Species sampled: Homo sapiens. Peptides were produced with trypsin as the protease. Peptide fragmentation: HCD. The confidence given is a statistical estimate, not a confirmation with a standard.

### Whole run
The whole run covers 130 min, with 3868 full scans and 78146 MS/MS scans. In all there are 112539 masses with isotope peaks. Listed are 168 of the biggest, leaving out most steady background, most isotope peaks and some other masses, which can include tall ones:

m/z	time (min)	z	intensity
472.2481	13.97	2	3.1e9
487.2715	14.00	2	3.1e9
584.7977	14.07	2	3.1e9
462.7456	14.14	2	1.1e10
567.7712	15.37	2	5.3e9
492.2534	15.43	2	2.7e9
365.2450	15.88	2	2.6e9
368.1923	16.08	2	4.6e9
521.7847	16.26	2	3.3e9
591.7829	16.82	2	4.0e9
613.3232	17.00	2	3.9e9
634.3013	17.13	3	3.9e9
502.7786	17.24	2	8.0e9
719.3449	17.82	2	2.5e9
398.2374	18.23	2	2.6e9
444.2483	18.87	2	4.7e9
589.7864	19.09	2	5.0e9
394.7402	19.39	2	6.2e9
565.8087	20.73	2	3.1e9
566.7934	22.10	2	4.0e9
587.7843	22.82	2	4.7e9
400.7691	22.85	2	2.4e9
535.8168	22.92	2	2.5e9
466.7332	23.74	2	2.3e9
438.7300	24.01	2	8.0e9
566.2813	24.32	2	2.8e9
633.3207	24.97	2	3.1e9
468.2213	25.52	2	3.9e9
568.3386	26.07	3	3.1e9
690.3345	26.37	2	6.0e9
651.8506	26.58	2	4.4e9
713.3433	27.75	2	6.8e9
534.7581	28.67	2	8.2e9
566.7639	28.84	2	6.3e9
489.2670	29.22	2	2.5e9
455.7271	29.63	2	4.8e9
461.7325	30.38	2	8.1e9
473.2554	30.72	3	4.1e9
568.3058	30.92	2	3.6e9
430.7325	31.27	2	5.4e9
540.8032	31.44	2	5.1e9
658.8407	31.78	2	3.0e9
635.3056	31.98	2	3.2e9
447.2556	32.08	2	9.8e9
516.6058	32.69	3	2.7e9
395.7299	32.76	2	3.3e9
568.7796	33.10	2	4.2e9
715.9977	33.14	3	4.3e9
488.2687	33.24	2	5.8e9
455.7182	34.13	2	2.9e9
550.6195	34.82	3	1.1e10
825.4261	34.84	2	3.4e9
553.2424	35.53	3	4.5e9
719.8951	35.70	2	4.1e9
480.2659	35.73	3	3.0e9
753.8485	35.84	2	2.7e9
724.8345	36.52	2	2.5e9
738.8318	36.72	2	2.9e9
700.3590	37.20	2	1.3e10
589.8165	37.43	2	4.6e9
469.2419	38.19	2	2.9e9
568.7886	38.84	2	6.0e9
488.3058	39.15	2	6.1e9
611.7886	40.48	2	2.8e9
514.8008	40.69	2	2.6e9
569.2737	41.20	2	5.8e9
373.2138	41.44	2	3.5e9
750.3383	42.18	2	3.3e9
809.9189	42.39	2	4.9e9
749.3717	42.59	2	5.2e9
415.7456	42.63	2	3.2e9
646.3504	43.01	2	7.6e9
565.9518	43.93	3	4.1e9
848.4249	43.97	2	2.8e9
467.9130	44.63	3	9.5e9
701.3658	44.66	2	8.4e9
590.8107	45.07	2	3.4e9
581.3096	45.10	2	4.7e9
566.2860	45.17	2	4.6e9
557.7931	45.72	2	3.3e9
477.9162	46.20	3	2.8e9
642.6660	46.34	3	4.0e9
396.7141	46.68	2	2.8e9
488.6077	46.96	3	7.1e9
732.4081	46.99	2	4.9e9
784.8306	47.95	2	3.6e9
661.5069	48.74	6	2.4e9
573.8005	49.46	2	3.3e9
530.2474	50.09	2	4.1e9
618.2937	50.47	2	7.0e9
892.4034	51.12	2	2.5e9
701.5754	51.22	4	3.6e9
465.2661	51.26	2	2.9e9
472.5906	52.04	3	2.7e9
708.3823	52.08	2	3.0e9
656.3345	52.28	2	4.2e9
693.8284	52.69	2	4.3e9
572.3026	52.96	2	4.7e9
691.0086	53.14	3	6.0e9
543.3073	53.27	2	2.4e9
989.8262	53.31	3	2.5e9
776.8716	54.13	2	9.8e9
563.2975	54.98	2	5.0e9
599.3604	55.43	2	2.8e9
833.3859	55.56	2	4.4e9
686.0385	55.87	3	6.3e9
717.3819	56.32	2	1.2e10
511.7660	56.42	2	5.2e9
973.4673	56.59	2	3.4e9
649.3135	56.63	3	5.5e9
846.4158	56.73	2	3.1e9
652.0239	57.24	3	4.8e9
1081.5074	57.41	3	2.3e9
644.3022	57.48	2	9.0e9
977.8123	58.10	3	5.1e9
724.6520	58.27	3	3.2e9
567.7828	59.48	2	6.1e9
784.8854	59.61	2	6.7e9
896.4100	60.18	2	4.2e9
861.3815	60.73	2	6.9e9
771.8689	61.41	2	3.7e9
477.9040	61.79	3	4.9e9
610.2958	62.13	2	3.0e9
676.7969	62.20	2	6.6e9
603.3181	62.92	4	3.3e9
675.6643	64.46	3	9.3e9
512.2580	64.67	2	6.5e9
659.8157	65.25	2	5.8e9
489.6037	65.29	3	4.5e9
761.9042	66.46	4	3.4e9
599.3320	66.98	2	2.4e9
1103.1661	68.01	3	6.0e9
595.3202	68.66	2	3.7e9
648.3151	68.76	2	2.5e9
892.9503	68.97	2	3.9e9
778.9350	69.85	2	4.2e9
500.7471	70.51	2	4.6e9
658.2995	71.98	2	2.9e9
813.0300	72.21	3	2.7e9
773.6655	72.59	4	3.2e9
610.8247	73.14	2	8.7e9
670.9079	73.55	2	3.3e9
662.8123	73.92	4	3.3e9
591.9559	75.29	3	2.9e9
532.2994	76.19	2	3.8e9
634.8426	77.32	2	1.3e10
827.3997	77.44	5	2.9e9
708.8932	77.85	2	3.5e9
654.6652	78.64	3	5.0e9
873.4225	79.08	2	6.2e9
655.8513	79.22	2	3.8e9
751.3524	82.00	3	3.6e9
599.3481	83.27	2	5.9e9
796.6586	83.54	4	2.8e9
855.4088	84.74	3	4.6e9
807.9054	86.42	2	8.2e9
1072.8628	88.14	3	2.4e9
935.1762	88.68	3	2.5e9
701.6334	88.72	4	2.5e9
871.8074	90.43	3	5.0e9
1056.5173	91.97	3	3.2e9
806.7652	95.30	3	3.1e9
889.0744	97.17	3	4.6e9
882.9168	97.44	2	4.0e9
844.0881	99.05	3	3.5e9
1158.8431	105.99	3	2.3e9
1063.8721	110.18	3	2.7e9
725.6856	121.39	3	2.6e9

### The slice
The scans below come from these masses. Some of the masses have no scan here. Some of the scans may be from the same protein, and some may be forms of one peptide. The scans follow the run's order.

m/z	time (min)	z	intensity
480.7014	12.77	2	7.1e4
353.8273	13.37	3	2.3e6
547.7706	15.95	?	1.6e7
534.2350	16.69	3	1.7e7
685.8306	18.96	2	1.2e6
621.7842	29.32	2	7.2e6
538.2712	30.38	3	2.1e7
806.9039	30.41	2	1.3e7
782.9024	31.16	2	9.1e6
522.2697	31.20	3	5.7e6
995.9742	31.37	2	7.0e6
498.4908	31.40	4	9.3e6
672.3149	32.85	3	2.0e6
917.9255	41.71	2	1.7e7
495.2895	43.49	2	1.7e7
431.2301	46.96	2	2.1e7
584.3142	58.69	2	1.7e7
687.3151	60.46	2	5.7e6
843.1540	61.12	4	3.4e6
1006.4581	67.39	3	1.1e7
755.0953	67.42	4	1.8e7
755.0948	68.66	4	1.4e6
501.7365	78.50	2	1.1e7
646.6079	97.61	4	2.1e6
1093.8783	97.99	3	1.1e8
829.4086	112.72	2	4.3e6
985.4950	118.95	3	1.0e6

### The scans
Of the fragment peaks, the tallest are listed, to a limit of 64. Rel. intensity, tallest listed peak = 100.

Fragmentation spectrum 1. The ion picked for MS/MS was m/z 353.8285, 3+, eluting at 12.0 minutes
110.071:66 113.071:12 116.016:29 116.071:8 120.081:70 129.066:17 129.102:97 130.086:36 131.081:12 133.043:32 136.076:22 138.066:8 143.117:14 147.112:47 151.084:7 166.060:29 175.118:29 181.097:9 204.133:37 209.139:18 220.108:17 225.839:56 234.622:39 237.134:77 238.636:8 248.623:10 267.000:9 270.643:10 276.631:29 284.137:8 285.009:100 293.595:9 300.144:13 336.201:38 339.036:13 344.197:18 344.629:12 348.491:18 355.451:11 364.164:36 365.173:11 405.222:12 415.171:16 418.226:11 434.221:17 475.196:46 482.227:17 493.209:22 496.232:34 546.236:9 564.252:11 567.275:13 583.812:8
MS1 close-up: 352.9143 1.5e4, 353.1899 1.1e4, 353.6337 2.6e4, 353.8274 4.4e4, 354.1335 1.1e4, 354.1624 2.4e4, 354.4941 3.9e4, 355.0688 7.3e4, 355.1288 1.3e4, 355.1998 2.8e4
Peak labels: 147.112 (y1), 204.133 (y2), 364.164 (y3), 493.209 (y4), 564.252 (y5), 237.134 (b2), 336.201 (b3), 496.232 (b4), 248.623 (b4(2+)), 567.275 (b5), 284.137 (b5(2+)), 129.102 (y1-H2O), 130.086 (y1-NH3), 475.196 (y4-H2O), 546.236 (y5-H2O), 209.139 (a2), 110.071 (immonium H), 133.043 (immonium C(cam))
Proposed peptide: VHVC[Carbamidomethyl]AEC[Carbamidomethyl]GK
How sure: high, 99%
Protein: Transcriptional repressor protein YY1 (YY1, P25490) (or a close relative)

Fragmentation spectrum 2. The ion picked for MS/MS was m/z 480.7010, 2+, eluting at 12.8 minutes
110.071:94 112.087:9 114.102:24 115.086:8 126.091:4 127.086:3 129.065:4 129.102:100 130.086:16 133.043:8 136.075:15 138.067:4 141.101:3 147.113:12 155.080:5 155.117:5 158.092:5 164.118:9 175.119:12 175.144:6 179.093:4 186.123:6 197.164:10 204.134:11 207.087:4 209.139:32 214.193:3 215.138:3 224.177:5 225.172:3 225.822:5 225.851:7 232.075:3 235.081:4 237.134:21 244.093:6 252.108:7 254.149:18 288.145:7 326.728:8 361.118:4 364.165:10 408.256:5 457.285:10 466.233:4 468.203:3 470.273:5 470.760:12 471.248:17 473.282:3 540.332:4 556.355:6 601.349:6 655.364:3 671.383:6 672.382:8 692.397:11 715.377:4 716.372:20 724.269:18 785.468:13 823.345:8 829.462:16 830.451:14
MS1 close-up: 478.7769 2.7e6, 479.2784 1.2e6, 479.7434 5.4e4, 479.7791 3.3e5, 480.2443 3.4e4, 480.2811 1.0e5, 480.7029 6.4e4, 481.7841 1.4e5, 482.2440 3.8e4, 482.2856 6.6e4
Against scan 1, this peptide measures about 99.08 Da lighter. Shared peaks include that scan's y1, y2 and y3. Shifted by that mass: that scan's b5 to 468.203 (b4 here).
Peak labels: 147.113 (y1), 204.134 (y2), 364.165 (y3), 724.269 (y6), 823.345 (y7), 237.134 (b2), 468.203 (b4), 129.102 (y1-H2O), 130.086 (y1-NH3), 186.123 (y2-H2O), 209.139 (a2), 361.118 (internal C[Carbamidomethyl]AE), 110.071 (immonium H), 133.043 (immonium C(cam))
Proposed peptide: HVC[Carbamidomethyl]AEC[Carbamidomethyl]GK
How sure: high, 99%
Protein: Transcriptional repressor protein YY1 (YY1, P25490) (or a close relative)

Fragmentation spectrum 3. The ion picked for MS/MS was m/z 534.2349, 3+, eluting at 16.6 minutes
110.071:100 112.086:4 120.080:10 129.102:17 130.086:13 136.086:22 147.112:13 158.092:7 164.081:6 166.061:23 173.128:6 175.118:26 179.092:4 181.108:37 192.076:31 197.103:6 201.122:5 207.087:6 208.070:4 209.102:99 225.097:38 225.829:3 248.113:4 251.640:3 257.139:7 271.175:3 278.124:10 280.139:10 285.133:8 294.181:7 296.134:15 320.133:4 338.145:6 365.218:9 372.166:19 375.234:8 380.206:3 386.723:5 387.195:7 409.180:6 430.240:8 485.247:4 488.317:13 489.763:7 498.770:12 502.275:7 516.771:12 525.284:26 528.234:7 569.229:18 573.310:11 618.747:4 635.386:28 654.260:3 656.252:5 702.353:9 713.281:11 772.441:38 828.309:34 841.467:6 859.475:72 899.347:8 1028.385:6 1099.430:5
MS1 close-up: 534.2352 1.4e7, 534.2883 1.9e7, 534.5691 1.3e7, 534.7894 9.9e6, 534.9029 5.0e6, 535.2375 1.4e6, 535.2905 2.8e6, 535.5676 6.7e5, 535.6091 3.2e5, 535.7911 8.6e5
Peak labels: none made
Proposed peptide: no reliable match

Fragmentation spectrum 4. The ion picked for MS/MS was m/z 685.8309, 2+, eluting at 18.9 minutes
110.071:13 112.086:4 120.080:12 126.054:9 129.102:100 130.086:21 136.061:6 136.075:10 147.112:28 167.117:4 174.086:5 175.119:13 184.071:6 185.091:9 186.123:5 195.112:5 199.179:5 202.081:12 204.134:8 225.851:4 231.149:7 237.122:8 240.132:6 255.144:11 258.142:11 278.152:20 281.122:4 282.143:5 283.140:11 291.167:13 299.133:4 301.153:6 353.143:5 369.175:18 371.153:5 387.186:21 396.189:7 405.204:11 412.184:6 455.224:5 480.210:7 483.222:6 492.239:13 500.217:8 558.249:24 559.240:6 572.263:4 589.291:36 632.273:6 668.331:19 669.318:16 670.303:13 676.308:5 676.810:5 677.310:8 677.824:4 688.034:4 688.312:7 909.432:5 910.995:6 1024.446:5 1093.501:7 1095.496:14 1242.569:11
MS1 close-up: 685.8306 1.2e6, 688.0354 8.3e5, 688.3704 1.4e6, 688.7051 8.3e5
Peak labels: 147.112 (y1), 278.152 (y2), 480.210 (y4), 909.432 (y8), 455.224 (y8(2+)), 1095.496 (y10), 1242.569 (y11), 129.102 (y1-H2O), 130.086 (y1-NH3), 120.080 (immonium F)
Proposed peptide: KFADTTVQSDMK
How sure: high, 99%
Protein: Heat shock 70 kDa protein 6 (HSPA6, P17066) (or a close relative)

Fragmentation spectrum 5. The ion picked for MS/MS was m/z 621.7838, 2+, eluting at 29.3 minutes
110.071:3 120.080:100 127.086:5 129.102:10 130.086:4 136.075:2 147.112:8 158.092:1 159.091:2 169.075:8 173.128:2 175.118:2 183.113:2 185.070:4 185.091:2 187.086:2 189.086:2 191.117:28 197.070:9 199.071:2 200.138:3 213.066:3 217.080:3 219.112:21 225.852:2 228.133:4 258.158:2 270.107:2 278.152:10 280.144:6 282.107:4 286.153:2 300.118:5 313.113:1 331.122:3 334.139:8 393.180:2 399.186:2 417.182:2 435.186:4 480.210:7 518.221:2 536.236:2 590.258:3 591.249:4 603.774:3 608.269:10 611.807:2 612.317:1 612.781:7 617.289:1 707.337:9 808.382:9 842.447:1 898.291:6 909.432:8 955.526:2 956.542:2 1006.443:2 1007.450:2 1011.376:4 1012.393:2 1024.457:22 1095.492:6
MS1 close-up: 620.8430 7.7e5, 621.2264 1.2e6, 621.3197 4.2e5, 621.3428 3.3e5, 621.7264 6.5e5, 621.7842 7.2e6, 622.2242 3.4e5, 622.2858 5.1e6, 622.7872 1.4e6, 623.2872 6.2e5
Relative to scan 4, this peptide measures about 128.09 Da lighter. The peaks in common include that scan's y1, y2, y4, y8 and y10.
Peak labels: 147.112 (y1), 278.152 (y2), 393.180 (y3), 480.210 (y4), 608.269 (y5), 707.337 (y6), 808.382 (y7), 909.432 (y8), 1024.457 (y9), 1095.492 (y10), 219.112 (b2), 334.139 (b3), 435.186 (b4), 536.236 (b5), 129.102 (y1-H2O), 130.086 (y1-NH3), 590.258 (y5-H2O), 1006.443 (y9-H2O), 518.221 (b5-H2O), 617.289 (b6-H2O), 191.117 (a2), 612.781 (p-H2O(2+)), 189.086 (internal DT-CO), 199.071 (internal DT-H2O), 200.138 (internal VQ-CO), 217.080 (internal DT), 228.133 (internal VQ), 313.113 (internal QSD-H2O), 331.122 (internal QSD), 120.080 (immonium F), 1007.450 (y9-H2O+i)
Proposed peptide: FADTTVQSDMK
How sure: high, 99%
Protein: Heat shock 70 kDa protein 6 (HSPA6, P17066) (or a close relative)

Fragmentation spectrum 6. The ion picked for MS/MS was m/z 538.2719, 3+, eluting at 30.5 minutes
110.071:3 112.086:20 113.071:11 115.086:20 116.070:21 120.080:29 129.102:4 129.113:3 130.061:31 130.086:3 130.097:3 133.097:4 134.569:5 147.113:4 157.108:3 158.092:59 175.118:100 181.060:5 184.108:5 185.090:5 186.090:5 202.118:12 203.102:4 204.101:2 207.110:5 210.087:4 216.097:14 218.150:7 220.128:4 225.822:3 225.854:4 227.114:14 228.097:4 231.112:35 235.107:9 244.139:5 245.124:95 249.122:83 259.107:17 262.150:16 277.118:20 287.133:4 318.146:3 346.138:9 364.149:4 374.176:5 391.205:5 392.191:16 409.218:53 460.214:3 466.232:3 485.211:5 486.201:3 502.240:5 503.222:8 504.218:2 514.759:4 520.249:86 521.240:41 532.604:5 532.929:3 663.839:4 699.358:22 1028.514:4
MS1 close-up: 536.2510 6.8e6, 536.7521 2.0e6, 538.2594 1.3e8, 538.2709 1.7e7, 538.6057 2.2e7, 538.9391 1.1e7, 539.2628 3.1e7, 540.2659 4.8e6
Peak labels: 147.113 (y1), 218.150 (y2), 466.232 (y8(2+)), 1028.514 (y9), 514.759 (y9(2+)), 663.839 (y12(2+)), 699.358 (y13(2+)), 216.097 (b2), 287.133 (b3), 129.102 (y1-H2O), 130.086 (y1-NH3), 110.071 (immonium H), 120.080 (immonium F)
Proposed peptide: SQAALNPHNTVFDAK
How sure: fairly high, 90%
Protein: Heat shock 70 kDa protein 6 (HSPA6, P17066) (or a close relative)

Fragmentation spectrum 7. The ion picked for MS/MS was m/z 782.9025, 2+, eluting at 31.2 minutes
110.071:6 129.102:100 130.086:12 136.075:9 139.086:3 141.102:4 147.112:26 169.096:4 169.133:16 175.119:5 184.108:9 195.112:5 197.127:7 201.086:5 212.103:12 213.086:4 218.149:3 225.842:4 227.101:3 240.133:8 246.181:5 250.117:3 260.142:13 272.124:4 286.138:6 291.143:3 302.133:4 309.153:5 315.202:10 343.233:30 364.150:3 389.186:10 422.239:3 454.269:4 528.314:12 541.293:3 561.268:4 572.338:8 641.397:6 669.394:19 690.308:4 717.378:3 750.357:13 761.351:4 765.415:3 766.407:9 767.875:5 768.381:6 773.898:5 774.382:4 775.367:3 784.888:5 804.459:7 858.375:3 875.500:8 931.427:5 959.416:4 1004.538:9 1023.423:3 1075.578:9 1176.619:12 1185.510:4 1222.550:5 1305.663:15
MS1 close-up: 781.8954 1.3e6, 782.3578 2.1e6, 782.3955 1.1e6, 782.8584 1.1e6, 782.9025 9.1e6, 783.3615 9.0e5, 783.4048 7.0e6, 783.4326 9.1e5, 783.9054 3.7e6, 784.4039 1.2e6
Peak labels: 147.112 (y1), 246.181 (y2), 343.233 (y3), 528.314 (y5), 641.397 (y6), 804.459 (y7), 875.500 (y8), 1004.538 (y9), 1075.578 (y10), 1176.619 (y11), 1305.663 (y12), 717.378 (y13(2+)), 260.142 (b2), 389.186 (b3), 561.268 (b5), 690.308 (b6), 761.351 (b7), 129.102 (y1-H2O), 130.086 (y1-NH3), 454.269 (y4-NH3), 773.898 (p-H2O(2+)), 774.382 (p-NH3(2+)), 272.124 (internal AEA), 302.133 (internal ETA), 364.150 (internal EAY), 136.075 (immonium Y)
Proposed peptide: MKETAEAYLGQPVK
How sure: high, 99%
Protein: Heat shock 70 kDa protein 6 (HSPA6, P17066) (or a close relative)

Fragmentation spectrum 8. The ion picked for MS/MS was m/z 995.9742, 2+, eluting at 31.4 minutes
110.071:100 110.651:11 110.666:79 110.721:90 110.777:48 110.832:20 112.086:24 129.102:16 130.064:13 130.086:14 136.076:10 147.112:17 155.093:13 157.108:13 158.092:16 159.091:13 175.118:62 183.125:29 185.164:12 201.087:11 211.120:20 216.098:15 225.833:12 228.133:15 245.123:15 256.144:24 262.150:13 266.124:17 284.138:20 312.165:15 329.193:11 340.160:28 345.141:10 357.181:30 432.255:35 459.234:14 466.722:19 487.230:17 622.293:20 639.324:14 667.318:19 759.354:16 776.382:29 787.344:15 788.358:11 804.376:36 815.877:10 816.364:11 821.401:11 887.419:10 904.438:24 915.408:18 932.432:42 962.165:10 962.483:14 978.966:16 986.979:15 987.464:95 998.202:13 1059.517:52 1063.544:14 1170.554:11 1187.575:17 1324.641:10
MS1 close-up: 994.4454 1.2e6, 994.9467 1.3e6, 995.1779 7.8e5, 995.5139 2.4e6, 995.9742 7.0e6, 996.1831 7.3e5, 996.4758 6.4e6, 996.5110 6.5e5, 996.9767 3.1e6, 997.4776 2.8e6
Peak labels: 175.118 (y1), 262.150 (y2), 432.255 (y4), 776.382 (y7), 1059.517 (y9), 1187.575 (y10), 1324.641 (y11), 667.318 (b5), 804.376 (b6), 932.432 (b7), 815.877 (b13(2+)), 157.108 (y1-H2O), 158.092 (y1-NH3), 245.123 (y2-NH3), 759.354 (y7-NH3), 1170.554 (y10-NH3), 211.120 (b2-NH3), 340.160 (b3-NH3), 487.230 (b4-NH3), 787.344 (b6-NH3), 915.408 (b7-NH3), 329.193 (a3), 639.324 (a5), 904.438 (a7), 986.979 (p-H2O(2+)), 987.464 (p-NH3(2+)), 201.087 (internal AE), 216.098 (internal SQ), 256.144 (internal PW-CO), 266.124 (internal HQ), 284.138 (internal PW), 345.141 (internal SQE), 110.071 (immonium H), 112.086 (immonium R-NH3), 136.076 (immonium Y), 159.091 (immonium W)
Proposed peptide: RAEFYHQPWSQEAVSR
How sure: high, 99%
Protein: SWI/SNF-related matrix-associated actin-dependent regulator of chromatin subfamily D member 3 (SMARCD3, Q6STE5)

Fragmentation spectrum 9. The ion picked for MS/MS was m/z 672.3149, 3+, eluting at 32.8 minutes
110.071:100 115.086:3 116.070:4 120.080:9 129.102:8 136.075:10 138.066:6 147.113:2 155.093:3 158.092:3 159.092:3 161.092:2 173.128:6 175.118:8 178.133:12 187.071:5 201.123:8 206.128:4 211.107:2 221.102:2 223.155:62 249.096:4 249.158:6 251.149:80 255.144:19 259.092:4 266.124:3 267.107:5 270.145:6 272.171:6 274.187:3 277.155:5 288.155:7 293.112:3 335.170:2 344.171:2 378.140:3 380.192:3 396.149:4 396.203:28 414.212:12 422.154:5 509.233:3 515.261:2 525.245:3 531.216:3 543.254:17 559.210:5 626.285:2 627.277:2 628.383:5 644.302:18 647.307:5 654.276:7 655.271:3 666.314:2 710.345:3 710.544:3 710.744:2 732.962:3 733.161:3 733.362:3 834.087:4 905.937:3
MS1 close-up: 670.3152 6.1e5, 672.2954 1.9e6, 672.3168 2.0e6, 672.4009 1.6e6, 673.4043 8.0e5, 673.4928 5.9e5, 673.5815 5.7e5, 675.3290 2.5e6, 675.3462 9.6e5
Peak labels: none made
Proposed peptide: unidentified

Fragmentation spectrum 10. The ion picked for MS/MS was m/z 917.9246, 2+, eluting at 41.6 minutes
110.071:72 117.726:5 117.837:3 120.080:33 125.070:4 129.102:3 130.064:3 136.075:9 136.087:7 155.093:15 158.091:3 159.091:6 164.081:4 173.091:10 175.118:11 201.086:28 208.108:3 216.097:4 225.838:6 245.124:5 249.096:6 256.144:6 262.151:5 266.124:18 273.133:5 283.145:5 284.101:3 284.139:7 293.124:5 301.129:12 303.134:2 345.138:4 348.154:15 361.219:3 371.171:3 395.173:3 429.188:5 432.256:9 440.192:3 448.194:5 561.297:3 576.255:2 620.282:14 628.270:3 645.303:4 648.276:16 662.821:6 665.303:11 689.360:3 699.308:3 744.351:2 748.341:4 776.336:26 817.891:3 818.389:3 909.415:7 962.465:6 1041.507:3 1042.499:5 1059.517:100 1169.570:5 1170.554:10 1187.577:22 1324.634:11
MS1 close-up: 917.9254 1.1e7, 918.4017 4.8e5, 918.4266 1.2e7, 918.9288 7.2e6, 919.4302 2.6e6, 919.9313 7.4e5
Against scan 8, this peptide measures about 156.10 Da lighter. The peaks in common include that scan's y1, y2, y4, y9, y10 and y11. Shifted by that mass: scan 8's b6 to 648.276 (b5 here), b7 to 776.336 (b6 here).
Peak labels: 175.118 (y1), 262.151 (y2), 361.219 (y3), 432.256 (y4), 561.297 (y5), 689.360 (y6), 962.465 (y8), 1059.517 (y9), 1187.577 (y10), 1324.634 (y11), 662.821 (y11(2+)), 744.351 (y12(2+)), 817.891 (y13(2+)), 201.086 (b2), 348.154 (b3), 648.276 (b5), 776.336 (b6), 158.091 (y1-NH3), 245.124 (y2-NH3), 1041.507 (y9-H2O), 1042.499 (y9-NH3), 1169.570 (y10-H2O), 1170.554 (y10-NH3), 173.091 (a2), 620.282 (a5), 748.341 (a6), 909.415 (p-NH3(2+)), 216.097 (internal SQ), 256.144 (internal PW-CO), 266.124 (internal HQ), 273.133 (internal YH-CO), 284.139 (internal PW), 301.129 (internal YH), 345.138 (internal SQE), 371.171 (internal PWS), 429.188 (internal YHQ), 448.194 (internal FYH), 576.255 (internal FYHQ), 628.270 (internal PWSQE), 699.308 (internal PWSQEA), 110.071 (immonium H), 120.080 (immonium F), 136.075 (immonium Y), 159.091 (immonium W), 818.389 (y13(2+)+i)
Proposed peptide: AEFYHQPWSQEAVSR
How sure: high, 99%
Protein: SWI/SNF-related matrix-associated actin-dependent regulator of chromatin subfamily D member 3 (SMARCD3, Q6STE5)

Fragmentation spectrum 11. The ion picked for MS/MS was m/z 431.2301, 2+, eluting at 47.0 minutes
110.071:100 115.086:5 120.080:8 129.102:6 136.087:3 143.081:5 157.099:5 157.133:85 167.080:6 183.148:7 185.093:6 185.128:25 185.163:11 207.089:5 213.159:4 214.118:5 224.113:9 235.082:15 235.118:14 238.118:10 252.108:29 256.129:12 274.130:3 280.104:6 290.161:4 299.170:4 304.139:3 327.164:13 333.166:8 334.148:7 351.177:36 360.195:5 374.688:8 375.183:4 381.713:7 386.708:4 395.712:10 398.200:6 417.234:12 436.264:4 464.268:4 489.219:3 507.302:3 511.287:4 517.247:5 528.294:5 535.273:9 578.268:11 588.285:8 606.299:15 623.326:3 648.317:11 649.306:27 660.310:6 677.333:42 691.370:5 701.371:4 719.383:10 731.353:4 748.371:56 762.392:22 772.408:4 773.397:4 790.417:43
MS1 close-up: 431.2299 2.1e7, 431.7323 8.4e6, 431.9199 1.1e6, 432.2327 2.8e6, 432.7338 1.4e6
Peak labels: 719.383 (y7), 360.195 (y7(2+)), 790.417 (y8), 395.712 (y8(2+)), 143.081 (b2), 214.118 (b3), 701.371 (y7-H2O), 772.408 (y8-H2O), 773.397 (y8-NH3), 386.708 (y8-H2O(2+)), 115.086 (a2)
Proposed peptide: AAAS[Dehydrated]YALGR
How sure: very low, 35%
Other possibilities: something else, medium, 65%
Protein: Cullin-associated NEDD8-dissociated protein 2 (CAND2, O75155), if the peptide is right

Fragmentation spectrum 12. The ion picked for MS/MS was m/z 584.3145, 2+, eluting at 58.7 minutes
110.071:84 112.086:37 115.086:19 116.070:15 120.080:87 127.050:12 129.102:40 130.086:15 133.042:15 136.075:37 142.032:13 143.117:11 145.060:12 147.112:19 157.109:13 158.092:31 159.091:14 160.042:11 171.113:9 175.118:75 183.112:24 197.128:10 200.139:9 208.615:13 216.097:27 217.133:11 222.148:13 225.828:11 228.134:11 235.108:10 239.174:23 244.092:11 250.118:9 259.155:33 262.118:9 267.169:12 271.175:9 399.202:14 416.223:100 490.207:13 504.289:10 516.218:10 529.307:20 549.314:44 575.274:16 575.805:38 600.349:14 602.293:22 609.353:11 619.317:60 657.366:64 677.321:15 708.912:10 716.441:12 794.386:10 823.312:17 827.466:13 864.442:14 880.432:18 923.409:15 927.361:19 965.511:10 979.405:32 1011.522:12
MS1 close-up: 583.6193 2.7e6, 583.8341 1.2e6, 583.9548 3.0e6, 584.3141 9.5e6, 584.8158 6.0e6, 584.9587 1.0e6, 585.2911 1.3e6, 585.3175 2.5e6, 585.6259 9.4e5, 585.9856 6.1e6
Peak labels: 175.118 (y1), 549.314 (y4), 864.442 (y7), 1011.522 (y8), 504.289 (b4), 619.317 (b5), 880.432 (b7), 157.109 (y1-H2O), 158.092 (y1-NH3), 271.175 (y2-NH3), 602.293 (b5-NH3), 575.805 (p-NH3(2+)), 112.086 (immonium R-NH3), 120.080 (immonium F)
Proposed peptide: RFSLDFNLR
How sure: high, 99%
Protein: Transcriptional repressor protein YY1 (YY1, P25490) (or a close relative)

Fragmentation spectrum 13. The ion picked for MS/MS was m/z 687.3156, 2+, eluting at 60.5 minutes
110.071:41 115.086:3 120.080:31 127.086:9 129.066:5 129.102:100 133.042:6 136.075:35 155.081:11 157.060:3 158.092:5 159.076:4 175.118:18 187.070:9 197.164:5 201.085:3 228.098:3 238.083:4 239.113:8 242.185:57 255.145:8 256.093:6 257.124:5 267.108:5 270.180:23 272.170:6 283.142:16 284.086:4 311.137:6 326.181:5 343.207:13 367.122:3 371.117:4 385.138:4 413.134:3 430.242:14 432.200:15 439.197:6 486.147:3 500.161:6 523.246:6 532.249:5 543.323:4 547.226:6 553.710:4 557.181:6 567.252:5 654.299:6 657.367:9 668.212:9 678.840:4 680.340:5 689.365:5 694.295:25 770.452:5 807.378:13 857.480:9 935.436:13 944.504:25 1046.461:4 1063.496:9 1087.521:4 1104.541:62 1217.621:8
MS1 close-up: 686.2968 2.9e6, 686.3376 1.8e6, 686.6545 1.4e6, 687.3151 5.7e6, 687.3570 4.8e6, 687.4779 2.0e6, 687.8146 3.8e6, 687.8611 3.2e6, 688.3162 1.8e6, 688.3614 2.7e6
Peak labels: 175.118 (y1), 272.170 (y2), 432.200 (y3), 547.226 (y4), 694.295 (y5), 807.378 (y6), 935.436 (y7), 1063.496 (y8), 532.249 (y8(2+)), 311.137 (b2), 439.197 (b3), 567.252 (b4), 680.340 (b5), 158.092 (y1-NH3), 255.145 (y2-NH3), 1046.461 (y8-NH3), 523.246 (y8-H2O(2+)), 283.142 (a2), 120.080 (immonium F), 133.042 (immonium C(cam)), 136.075 (immonium Y)
Proposed peptide: YFQQIFDC[Carbamidomethyl]PR
How sure: high, 99%
Protein: SWI/SNF-related matrix-associated actin-dependent regulator of chromatin subfamily D member 3 (SMARCD3, Q6STE5)

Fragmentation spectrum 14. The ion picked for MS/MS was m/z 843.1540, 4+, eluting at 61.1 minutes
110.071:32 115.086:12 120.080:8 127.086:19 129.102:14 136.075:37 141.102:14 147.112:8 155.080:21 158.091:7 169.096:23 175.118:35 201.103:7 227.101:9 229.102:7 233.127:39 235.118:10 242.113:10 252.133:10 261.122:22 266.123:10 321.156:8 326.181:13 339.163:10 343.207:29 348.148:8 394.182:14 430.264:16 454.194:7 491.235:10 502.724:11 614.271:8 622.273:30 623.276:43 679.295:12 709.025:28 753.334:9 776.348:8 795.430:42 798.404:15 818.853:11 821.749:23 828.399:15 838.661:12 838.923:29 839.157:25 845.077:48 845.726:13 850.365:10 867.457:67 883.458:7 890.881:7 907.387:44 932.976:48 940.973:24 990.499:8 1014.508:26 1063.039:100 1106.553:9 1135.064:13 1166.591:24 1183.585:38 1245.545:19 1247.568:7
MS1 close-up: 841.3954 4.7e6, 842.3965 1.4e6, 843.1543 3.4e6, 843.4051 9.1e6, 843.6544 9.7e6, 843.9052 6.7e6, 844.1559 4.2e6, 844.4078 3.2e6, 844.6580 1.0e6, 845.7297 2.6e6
Peak labels: 175.118 (y1), 343.207 (y3), 828.399 (y8), 1166.591 (y12), 795.430 (y16(2+)), 867.457 (y18(2+)), 932.976 (y19(2+)), 1014.508 (y20(2+)), 1063.039 (y21(2+)), 709.025 (y21(3+)), 1106.553 (y22(2+)), 1135.064 (y23(2+)), 1183.585 (y24(2+)), 821.749 (y25(3+)), 229.102 (b2), 622.273 (b6), 850.365 (b8), 907.387 (b9), 454.194 (b9(2+)), 502.724 (b10(2+)), 1245.545 (b13), 623.276 (b13(2+)), 753.334 (b15(2+)), 818.853 (b16(2+)), 890.881 (b18(2+)), 158.091 (y1-NH3), 326.181 (y3-NH3), 348.148 (b3-H2O), 614.271 (b13-H2O(2+)), 201.103 (a2), 127.086 (internal GP-CO), 141.102 (internal AP-CO), 155.080 (internal GP), 169.096 (internal AP), 227.101 (internal EP), 233.127 (internal PY-CO), 235.118 (internal PH), 242.113 (internal PGS), 252.133 (internal GPP), 261.122 (internal PY), 266.123 (internal HQ), 339.163 (internal PPGS), 394.182 (internal HQGA), 491.235 (internal PHQGA), 110.071 (immonium H), 136.075 (immonium Y)
Proposed peptide: MPHQGAPMGPPGSPYMGSPAVRPGLAPAGMEPAR
How sure: fairly high, 90%
Protein: SWI/SNF-related matrix-associated actin-dependent regulator of chromatin subfamily D member 3 (SMARCD3, Q6STE5)

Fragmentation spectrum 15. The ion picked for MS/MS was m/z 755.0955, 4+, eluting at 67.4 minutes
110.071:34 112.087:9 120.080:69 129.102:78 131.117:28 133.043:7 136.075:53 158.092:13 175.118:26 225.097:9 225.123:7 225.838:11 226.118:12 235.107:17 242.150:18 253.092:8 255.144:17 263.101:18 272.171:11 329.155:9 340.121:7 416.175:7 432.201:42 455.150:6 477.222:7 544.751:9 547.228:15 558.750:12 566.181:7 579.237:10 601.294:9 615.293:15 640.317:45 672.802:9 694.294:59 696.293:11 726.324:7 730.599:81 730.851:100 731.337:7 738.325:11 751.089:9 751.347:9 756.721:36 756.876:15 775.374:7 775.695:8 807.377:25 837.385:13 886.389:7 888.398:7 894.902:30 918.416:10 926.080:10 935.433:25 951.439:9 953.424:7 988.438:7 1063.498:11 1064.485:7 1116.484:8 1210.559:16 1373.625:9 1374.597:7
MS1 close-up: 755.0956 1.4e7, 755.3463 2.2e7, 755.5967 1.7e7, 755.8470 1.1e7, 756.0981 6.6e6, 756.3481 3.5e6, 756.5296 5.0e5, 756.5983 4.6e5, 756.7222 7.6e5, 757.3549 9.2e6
Against scan 13, this peptide measures about 1643.74 Da heavier. Shared peaks include scan 13's y1, y2, y3, y4, y5, y6, y7 and y8.
Peak labels: 175.118 (y1), 272.171 (y2), 432.201 (y3), 547.228 (y4), 694.294 (y5), 807.377 (y6), 935.433 (y7), 1063.498 (y8), 1210.559 (y9), 1373.625 (y10), 837.385 (y13(2+)), 894.902 (y14(2+)), 951.439 (y15(2+)), 926.080 (y22(3+)), 242.150 (b2), 696.293 (b6), 953.424 (b8), 477.222 (b8(2+)), 1116.484 (b9), 558.750 (b9(2+)), 615.293 (b10(2+)), 672.802 (b11(2+)), 775.374 (b19(3+)), 158.092 (y1-NH3), 255.144 (y2-NH3), 918.416 (y7-NH3), 886.389 (y14-NH3(2+)), 225.123 (b2-NH3), 225.097 (internal SH), 235.107 (internal FD-CO), 253.092 (internal HD), 263.101 (internal FD), 416.175 (internal N[Deamidated]GDK), 455.150 (internal DSHD), 110.071 (immonium H), 112.087 (immonium R-NH3), 120.080 (immonium F), 133.043 (immonium C(cam)), 136.075 (immonium Y)
Proposed peptide: LQDSHDKEYIN[Deamidated]GDKYFQQIFDC[Carbamidomethyl]PR
How sure: high, 99%
Protein: SWI/SNF-related matrix-associated actin-dependent regulator of chromatin subfamily D member 3 (SMARCD3, Q6STE5)

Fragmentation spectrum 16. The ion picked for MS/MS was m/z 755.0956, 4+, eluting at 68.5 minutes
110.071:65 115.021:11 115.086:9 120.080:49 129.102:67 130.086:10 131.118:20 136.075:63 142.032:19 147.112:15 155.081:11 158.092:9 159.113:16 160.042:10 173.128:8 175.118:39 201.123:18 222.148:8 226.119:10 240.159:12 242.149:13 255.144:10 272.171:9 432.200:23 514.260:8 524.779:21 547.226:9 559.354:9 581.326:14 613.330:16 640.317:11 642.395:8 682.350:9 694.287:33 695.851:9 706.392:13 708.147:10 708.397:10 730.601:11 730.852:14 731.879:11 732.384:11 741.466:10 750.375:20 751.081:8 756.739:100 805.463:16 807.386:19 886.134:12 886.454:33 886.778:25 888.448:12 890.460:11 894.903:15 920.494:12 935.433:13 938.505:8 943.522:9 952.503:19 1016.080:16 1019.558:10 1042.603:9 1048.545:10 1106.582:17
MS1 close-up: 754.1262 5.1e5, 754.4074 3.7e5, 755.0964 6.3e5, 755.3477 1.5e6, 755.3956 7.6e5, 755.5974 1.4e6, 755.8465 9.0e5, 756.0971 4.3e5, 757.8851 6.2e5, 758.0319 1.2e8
The same precursor as scan 15. Shared peaks include scan 15's y1, y2, y3, y4, y5, y6, y7 and y14(2+).
Peak labels: 175.118 (y1), 272.171 (y2), 432.200 (y3), 547.226 (y4), 694.287 (y5), 807.386 (y6), 935.433 (y7), 894.903 (y14(2+)), 242.149 (b2), 158.092 (y1-NH3), 255.144 (y2-NH3), 110.071 (immonium H), 120.080 (immonium F), 136.075 (immonium Y)
Proposed peptide: LQDSHDKEYIN[Deamidated]GDKYFQQIFDC[Carbamidomethyl]PR
How sure: medium, 80%
Other possibilities: something else, very low, 20%
Protein: SWI/SNF-related matrix-associated actin-dependent regulator of chromatin subfamily D member 3 (SMARCD3, Q6STE5), if the peptide is right

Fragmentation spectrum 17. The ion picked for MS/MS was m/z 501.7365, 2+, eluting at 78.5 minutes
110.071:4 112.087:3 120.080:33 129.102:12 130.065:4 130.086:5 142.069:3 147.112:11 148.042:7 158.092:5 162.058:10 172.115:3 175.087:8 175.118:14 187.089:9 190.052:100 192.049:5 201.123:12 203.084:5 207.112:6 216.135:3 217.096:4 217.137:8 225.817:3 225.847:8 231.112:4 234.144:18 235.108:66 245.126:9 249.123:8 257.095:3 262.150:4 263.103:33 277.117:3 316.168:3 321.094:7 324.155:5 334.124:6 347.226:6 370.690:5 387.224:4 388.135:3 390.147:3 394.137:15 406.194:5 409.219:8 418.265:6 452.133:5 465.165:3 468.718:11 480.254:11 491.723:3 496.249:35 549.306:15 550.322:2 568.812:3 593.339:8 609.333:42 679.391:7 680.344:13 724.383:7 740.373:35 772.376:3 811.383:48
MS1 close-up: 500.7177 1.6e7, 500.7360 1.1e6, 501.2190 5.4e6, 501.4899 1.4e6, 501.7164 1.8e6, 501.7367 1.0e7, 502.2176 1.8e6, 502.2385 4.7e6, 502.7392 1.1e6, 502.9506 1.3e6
Peak labels: 175.118 (y1), 262.150 (y2), 409.219 (y3), 496.249 (y4), 609.333 (y5), 740.373 (y6), 370.690 (y6(2+)), 263.103 (b2), 394.137 (b3), 158.092 (y1-NH3), 245.126 (y2-NH3), 235.108 (a2), 201.123 (internal LS), 112.087 (immonium R-NH3), 120.080 (immonium F)
Proposed peptide: DFMLSFSR
How sure: high, 99%
Protein: SWI/SNF-related matrix-associated actin-dependent regulator of chromatin subfamily D member 3 (SMARCD3, Q6STE5)

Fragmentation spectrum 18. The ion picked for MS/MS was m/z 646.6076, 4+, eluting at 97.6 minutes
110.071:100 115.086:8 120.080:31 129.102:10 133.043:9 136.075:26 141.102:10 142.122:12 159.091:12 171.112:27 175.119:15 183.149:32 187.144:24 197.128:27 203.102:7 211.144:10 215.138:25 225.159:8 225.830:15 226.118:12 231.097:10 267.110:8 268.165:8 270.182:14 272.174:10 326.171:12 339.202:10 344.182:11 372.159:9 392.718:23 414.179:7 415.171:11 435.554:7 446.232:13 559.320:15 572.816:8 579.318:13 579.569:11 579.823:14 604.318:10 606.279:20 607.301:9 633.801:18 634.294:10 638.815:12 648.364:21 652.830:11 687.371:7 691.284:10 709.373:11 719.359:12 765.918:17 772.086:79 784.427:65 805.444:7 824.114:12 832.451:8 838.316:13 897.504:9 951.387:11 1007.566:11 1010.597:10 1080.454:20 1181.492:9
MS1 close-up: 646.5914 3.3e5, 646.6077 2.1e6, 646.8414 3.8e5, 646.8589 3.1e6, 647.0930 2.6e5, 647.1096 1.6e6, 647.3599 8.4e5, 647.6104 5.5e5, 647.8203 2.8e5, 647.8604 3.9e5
Peak labels: 175.119 (y1), 272.174 (y2), 446.232 (y4), 559.320 (y5), 687.371 (y6), 784.427 (y7), 392.718 (y7(2+)), 897.504 (y8), 1010.597 (y9), 772.086 (y21(3+)), 579.318 (y21(4+)), 824.114 (y23(3+)), 171.112 (b2), 270.182 (b3), 183.149 (internal PL-CO), 197.128 (internal VP), 211.144 (internal PL), 226.118 (internal PQ), 268.165 (internal PLG), 339.202 (internal LPQ), 110.071 (immonium H), 120.080 (immonium F), 133.043 (immonium C(cam)), 579.569 (y21(4+)+i), 579.823 (y21(4+)+2i)
Proposed peptide: LGVPLGAFHASLLHC[Carbamidomethyl]LLPQLSSPR
How sure: fairly high, 90%
Protein: Cullin-associated NEDD8-dissociated protein 2 (CAND2, O75155)

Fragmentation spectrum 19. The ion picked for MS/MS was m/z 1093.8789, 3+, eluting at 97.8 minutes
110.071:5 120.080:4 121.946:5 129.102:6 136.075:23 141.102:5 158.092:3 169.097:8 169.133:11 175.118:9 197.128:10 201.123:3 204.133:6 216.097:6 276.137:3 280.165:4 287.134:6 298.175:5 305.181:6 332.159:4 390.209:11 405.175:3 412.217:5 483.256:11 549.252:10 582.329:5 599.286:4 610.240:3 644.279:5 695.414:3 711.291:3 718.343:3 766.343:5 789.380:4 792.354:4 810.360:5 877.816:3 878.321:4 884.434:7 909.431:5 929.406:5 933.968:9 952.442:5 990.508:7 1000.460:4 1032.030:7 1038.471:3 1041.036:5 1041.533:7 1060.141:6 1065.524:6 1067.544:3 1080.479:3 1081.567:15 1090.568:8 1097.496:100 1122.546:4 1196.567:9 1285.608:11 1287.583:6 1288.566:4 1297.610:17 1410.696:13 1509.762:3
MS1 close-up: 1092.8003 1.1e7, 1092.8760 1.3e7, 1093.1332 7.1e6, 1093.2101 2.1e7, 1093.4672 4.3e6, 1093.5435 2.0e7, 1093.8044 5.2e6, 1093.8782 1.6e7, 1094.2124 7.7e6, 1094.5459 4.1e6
Peak labels: 175.118 (y1), 390.209 (y3), 766.343 (y6), 929.406 (y7), 1097.496 (y9), 549.252 (y9(2+)), 1196.567 (y10), 1297.610 (y11), 1410.696 (y12), 1509.762 (y13), 276.137 (b2), 405.175 (b3), 158.092 (y1-NH3), 1080.479 (y9-NH3), 141.102 (internal PA-CO), 169.097 (internal PA), 169.133 (internal PV-CO), 197.128 (internal PV), 201.123 (internal TV), 216.097 (internal SQ), 280.165 (internal TVP-H2O), 298.175 (internal TVP), 332.159 (internal PAY), 110.071 (immonium H), 120.080 (immonium F), 136.075 (immonium Y)
Proposed peptide: M[Oxidation]KETAEAYLGQPVKHAVITVPAYFNDSQR
How sure: fairly high, 90%
Protein: Heat shock 70 kDa protein 6 (HSPA6, P17066)

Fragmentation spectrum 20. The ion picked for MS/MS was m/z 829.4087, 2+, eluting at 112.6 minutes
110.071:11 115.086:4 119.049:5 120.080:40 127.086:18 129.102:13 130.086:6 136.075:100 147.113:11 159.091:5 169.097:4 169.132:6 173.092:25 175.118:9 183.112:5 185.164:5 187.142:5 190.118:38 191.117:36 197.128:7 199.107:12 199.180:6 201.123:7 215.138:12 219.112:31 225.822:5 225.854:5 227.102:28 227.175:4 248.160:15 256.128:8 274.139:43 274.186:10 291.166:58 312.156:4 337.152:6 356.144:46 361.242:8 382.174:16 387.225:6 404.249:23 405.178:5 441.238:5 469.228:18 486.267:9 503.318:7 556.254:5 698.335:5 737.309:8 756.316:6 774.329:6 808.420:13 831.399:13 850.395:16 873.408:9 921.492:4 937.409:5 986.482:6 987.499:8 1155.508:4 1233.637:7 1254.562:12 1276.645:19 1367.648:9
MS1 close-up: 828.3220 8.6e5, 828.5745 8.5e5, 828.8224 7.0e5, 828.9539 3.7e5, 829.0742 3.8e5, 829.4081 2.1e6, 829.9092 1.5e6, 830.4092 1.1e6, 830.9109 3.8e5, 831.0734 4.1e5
Peak labels: none made
Proposed peptide: no confident match

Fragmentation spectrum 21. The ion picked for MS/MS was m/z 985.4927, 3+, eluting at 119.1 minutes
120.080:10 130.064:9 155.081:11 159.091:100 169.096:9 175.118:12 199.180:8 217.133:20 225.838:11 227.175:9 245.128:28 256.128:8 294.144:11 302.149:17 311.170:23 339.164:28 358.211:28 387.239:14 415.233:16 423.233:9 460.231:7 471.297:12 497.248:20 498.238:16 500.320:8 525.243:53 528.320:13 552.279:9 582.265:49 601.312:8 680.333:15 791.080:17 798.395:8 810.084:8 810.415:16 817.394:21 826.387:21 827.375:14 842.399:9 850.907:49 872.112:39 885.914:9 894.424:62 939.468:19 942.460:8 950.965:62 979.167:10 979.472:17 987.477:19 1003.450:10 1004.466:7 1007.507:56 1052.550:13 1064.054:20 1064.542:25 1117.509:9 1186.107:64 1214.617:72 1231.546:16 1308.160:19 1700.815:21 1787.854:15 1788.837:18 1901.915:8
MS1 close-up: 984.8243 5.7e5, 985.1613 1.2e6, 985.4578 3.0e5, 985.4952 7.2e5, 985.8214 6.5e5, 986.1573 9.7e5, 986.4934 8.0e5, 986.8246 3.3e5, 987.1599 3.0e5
Peak labels: 175.118 (y1), 423.233 (y3), 227.175 (b2), 979.472 (b16(2+)), 810.415 (y7-NH3), 798.395 (b13-H2O(2+)), 1308.160 (b23-H2O(2+)), 199.180 (a2), 120.080 (immonium F)
Proposed peptide: LLRRNNSYTC[Carbamidomethyl]YTAAIC[Carbamidomethyl]GLPVHATFR
How sure: very low, 20%
Other possibilities: MQAPRELAVGIDLGTTYSC[Carbamidomethyl]VGVFQQGR with an M+1 precursor, very low, 10%; something else, medium, 70%
The fragments do not clearly separate these candidates.

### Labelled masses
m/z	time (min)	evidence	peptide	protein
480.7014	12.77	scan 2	HVC[Carbamidomethyl]AEC[Carbamidomethyl]GK	YY1 (or a close relative)
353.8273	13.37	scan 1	VHVC[Carbamidomethyl]AEC[Carbamidomethyl]GK	YY1 (or a close relative)
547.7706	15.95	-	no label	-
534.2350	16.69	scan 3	no label	-
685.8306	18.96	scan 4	KFADTTVQSDMK	HSPA6 (or a close relative)
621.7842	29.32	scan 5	FADTTVQSDMK	HSPA6 (or a close relative)
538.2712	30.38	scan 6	SQAALNPHNTVFDAK	HSPA6 (or a close relative)
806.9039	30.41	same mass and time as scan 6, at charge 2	SQAALNPHNTVFDAK	HSPA6 (or a close relative)
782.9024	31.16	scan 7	MKETAEAYLGQPVK	HSPA6 (or a close relative)
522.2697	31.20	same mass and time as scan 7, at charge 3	MKETAEAYLGQPVK	HSPA6 (or a close relative)
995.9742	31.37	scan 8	RAEFYHQPWSQEAVSR	SMARCD3
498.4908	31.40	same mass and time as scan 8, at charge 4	RAEFYHQPWSQEAVSR	SMARCD3
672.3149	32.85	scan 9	no label	-
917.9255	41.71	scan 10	AEFYHQPWSQEAVSR	SMARCD3
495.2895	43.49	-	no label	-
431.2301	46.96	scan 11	AAAS[Dehydrated]YALGR (only a guess)	CAND2, if the peptide is right
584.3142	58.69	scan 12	RFSLDFNLR	YY1 (or a close relative)
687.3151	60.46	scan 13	YFQQIFDC[Carbamidomethyl]PR	SMARCD3
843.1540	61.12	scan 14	MPHQGAPMGPPGSPYMGSPAVRPGLAPAGMEPAR	SMARCD3
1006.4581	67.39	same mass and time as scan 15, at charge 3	LQDSHDKEYIN[Deamidated]GDKYFQQIFDC[Carbamidomethyl]PR	SMARCD3
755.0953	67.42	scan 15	LQDSHDKEYIN[Deamidated]GDKYFQQIFDC[Carbamidomethyl]PR	SMARCD3
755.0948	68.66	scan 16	LQDSHDKEYIN[Deamidated]GDKYFQQIFDC[Carbamidomethyl]PR (uncertain)	SMARCD3, if the peptide is right
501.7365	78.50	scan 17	DFMLSFSR	SMARCD3
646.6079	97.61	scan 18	LGVPLGAFHASLLHC[Carbamidomethyl]LLPQLSSPR	CAND2
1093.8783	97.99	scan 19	M[Oxidation]KETAEAYLGQPVKHAVITVPAYFNDSQR	HSPA6
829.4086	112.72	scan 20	no label	-
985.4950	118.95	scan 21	LLRRNNSYTC[Carbamidomethyl]YTAAIC[Carbamidomethyl]GLPVHATFR (only a guess)	-

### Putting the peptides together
- Scans 1, 2 and 12: 3 peptides of Transcriptional repressor protein YY1 (YY1, P25490). These scans cover residues 324-332 and 363-371 of its 414 residues. Each could also come from a close relative.
- Scans 4, 5, 6, 7 and 19: 5 peptides of Heat shock 70 kDa protein 6 (HSPA6, P17066). These scans cover residues 59-73, 79-90 and 129-157 of its 643 residues. 4 of the peptides could also come from a close relative.
- Scans 8, 10, 13, 14, 15 and 17: 6 peptides of SWI/SNF-related matrix-associated actin-dependent regulator of chromatin subfamily D member 3 (SMARCD3, Q6STE5). These scans cover residues 36-69, 296-319, 407-414 and 446-461 of its 483 residues. Scan 16 may belong here too.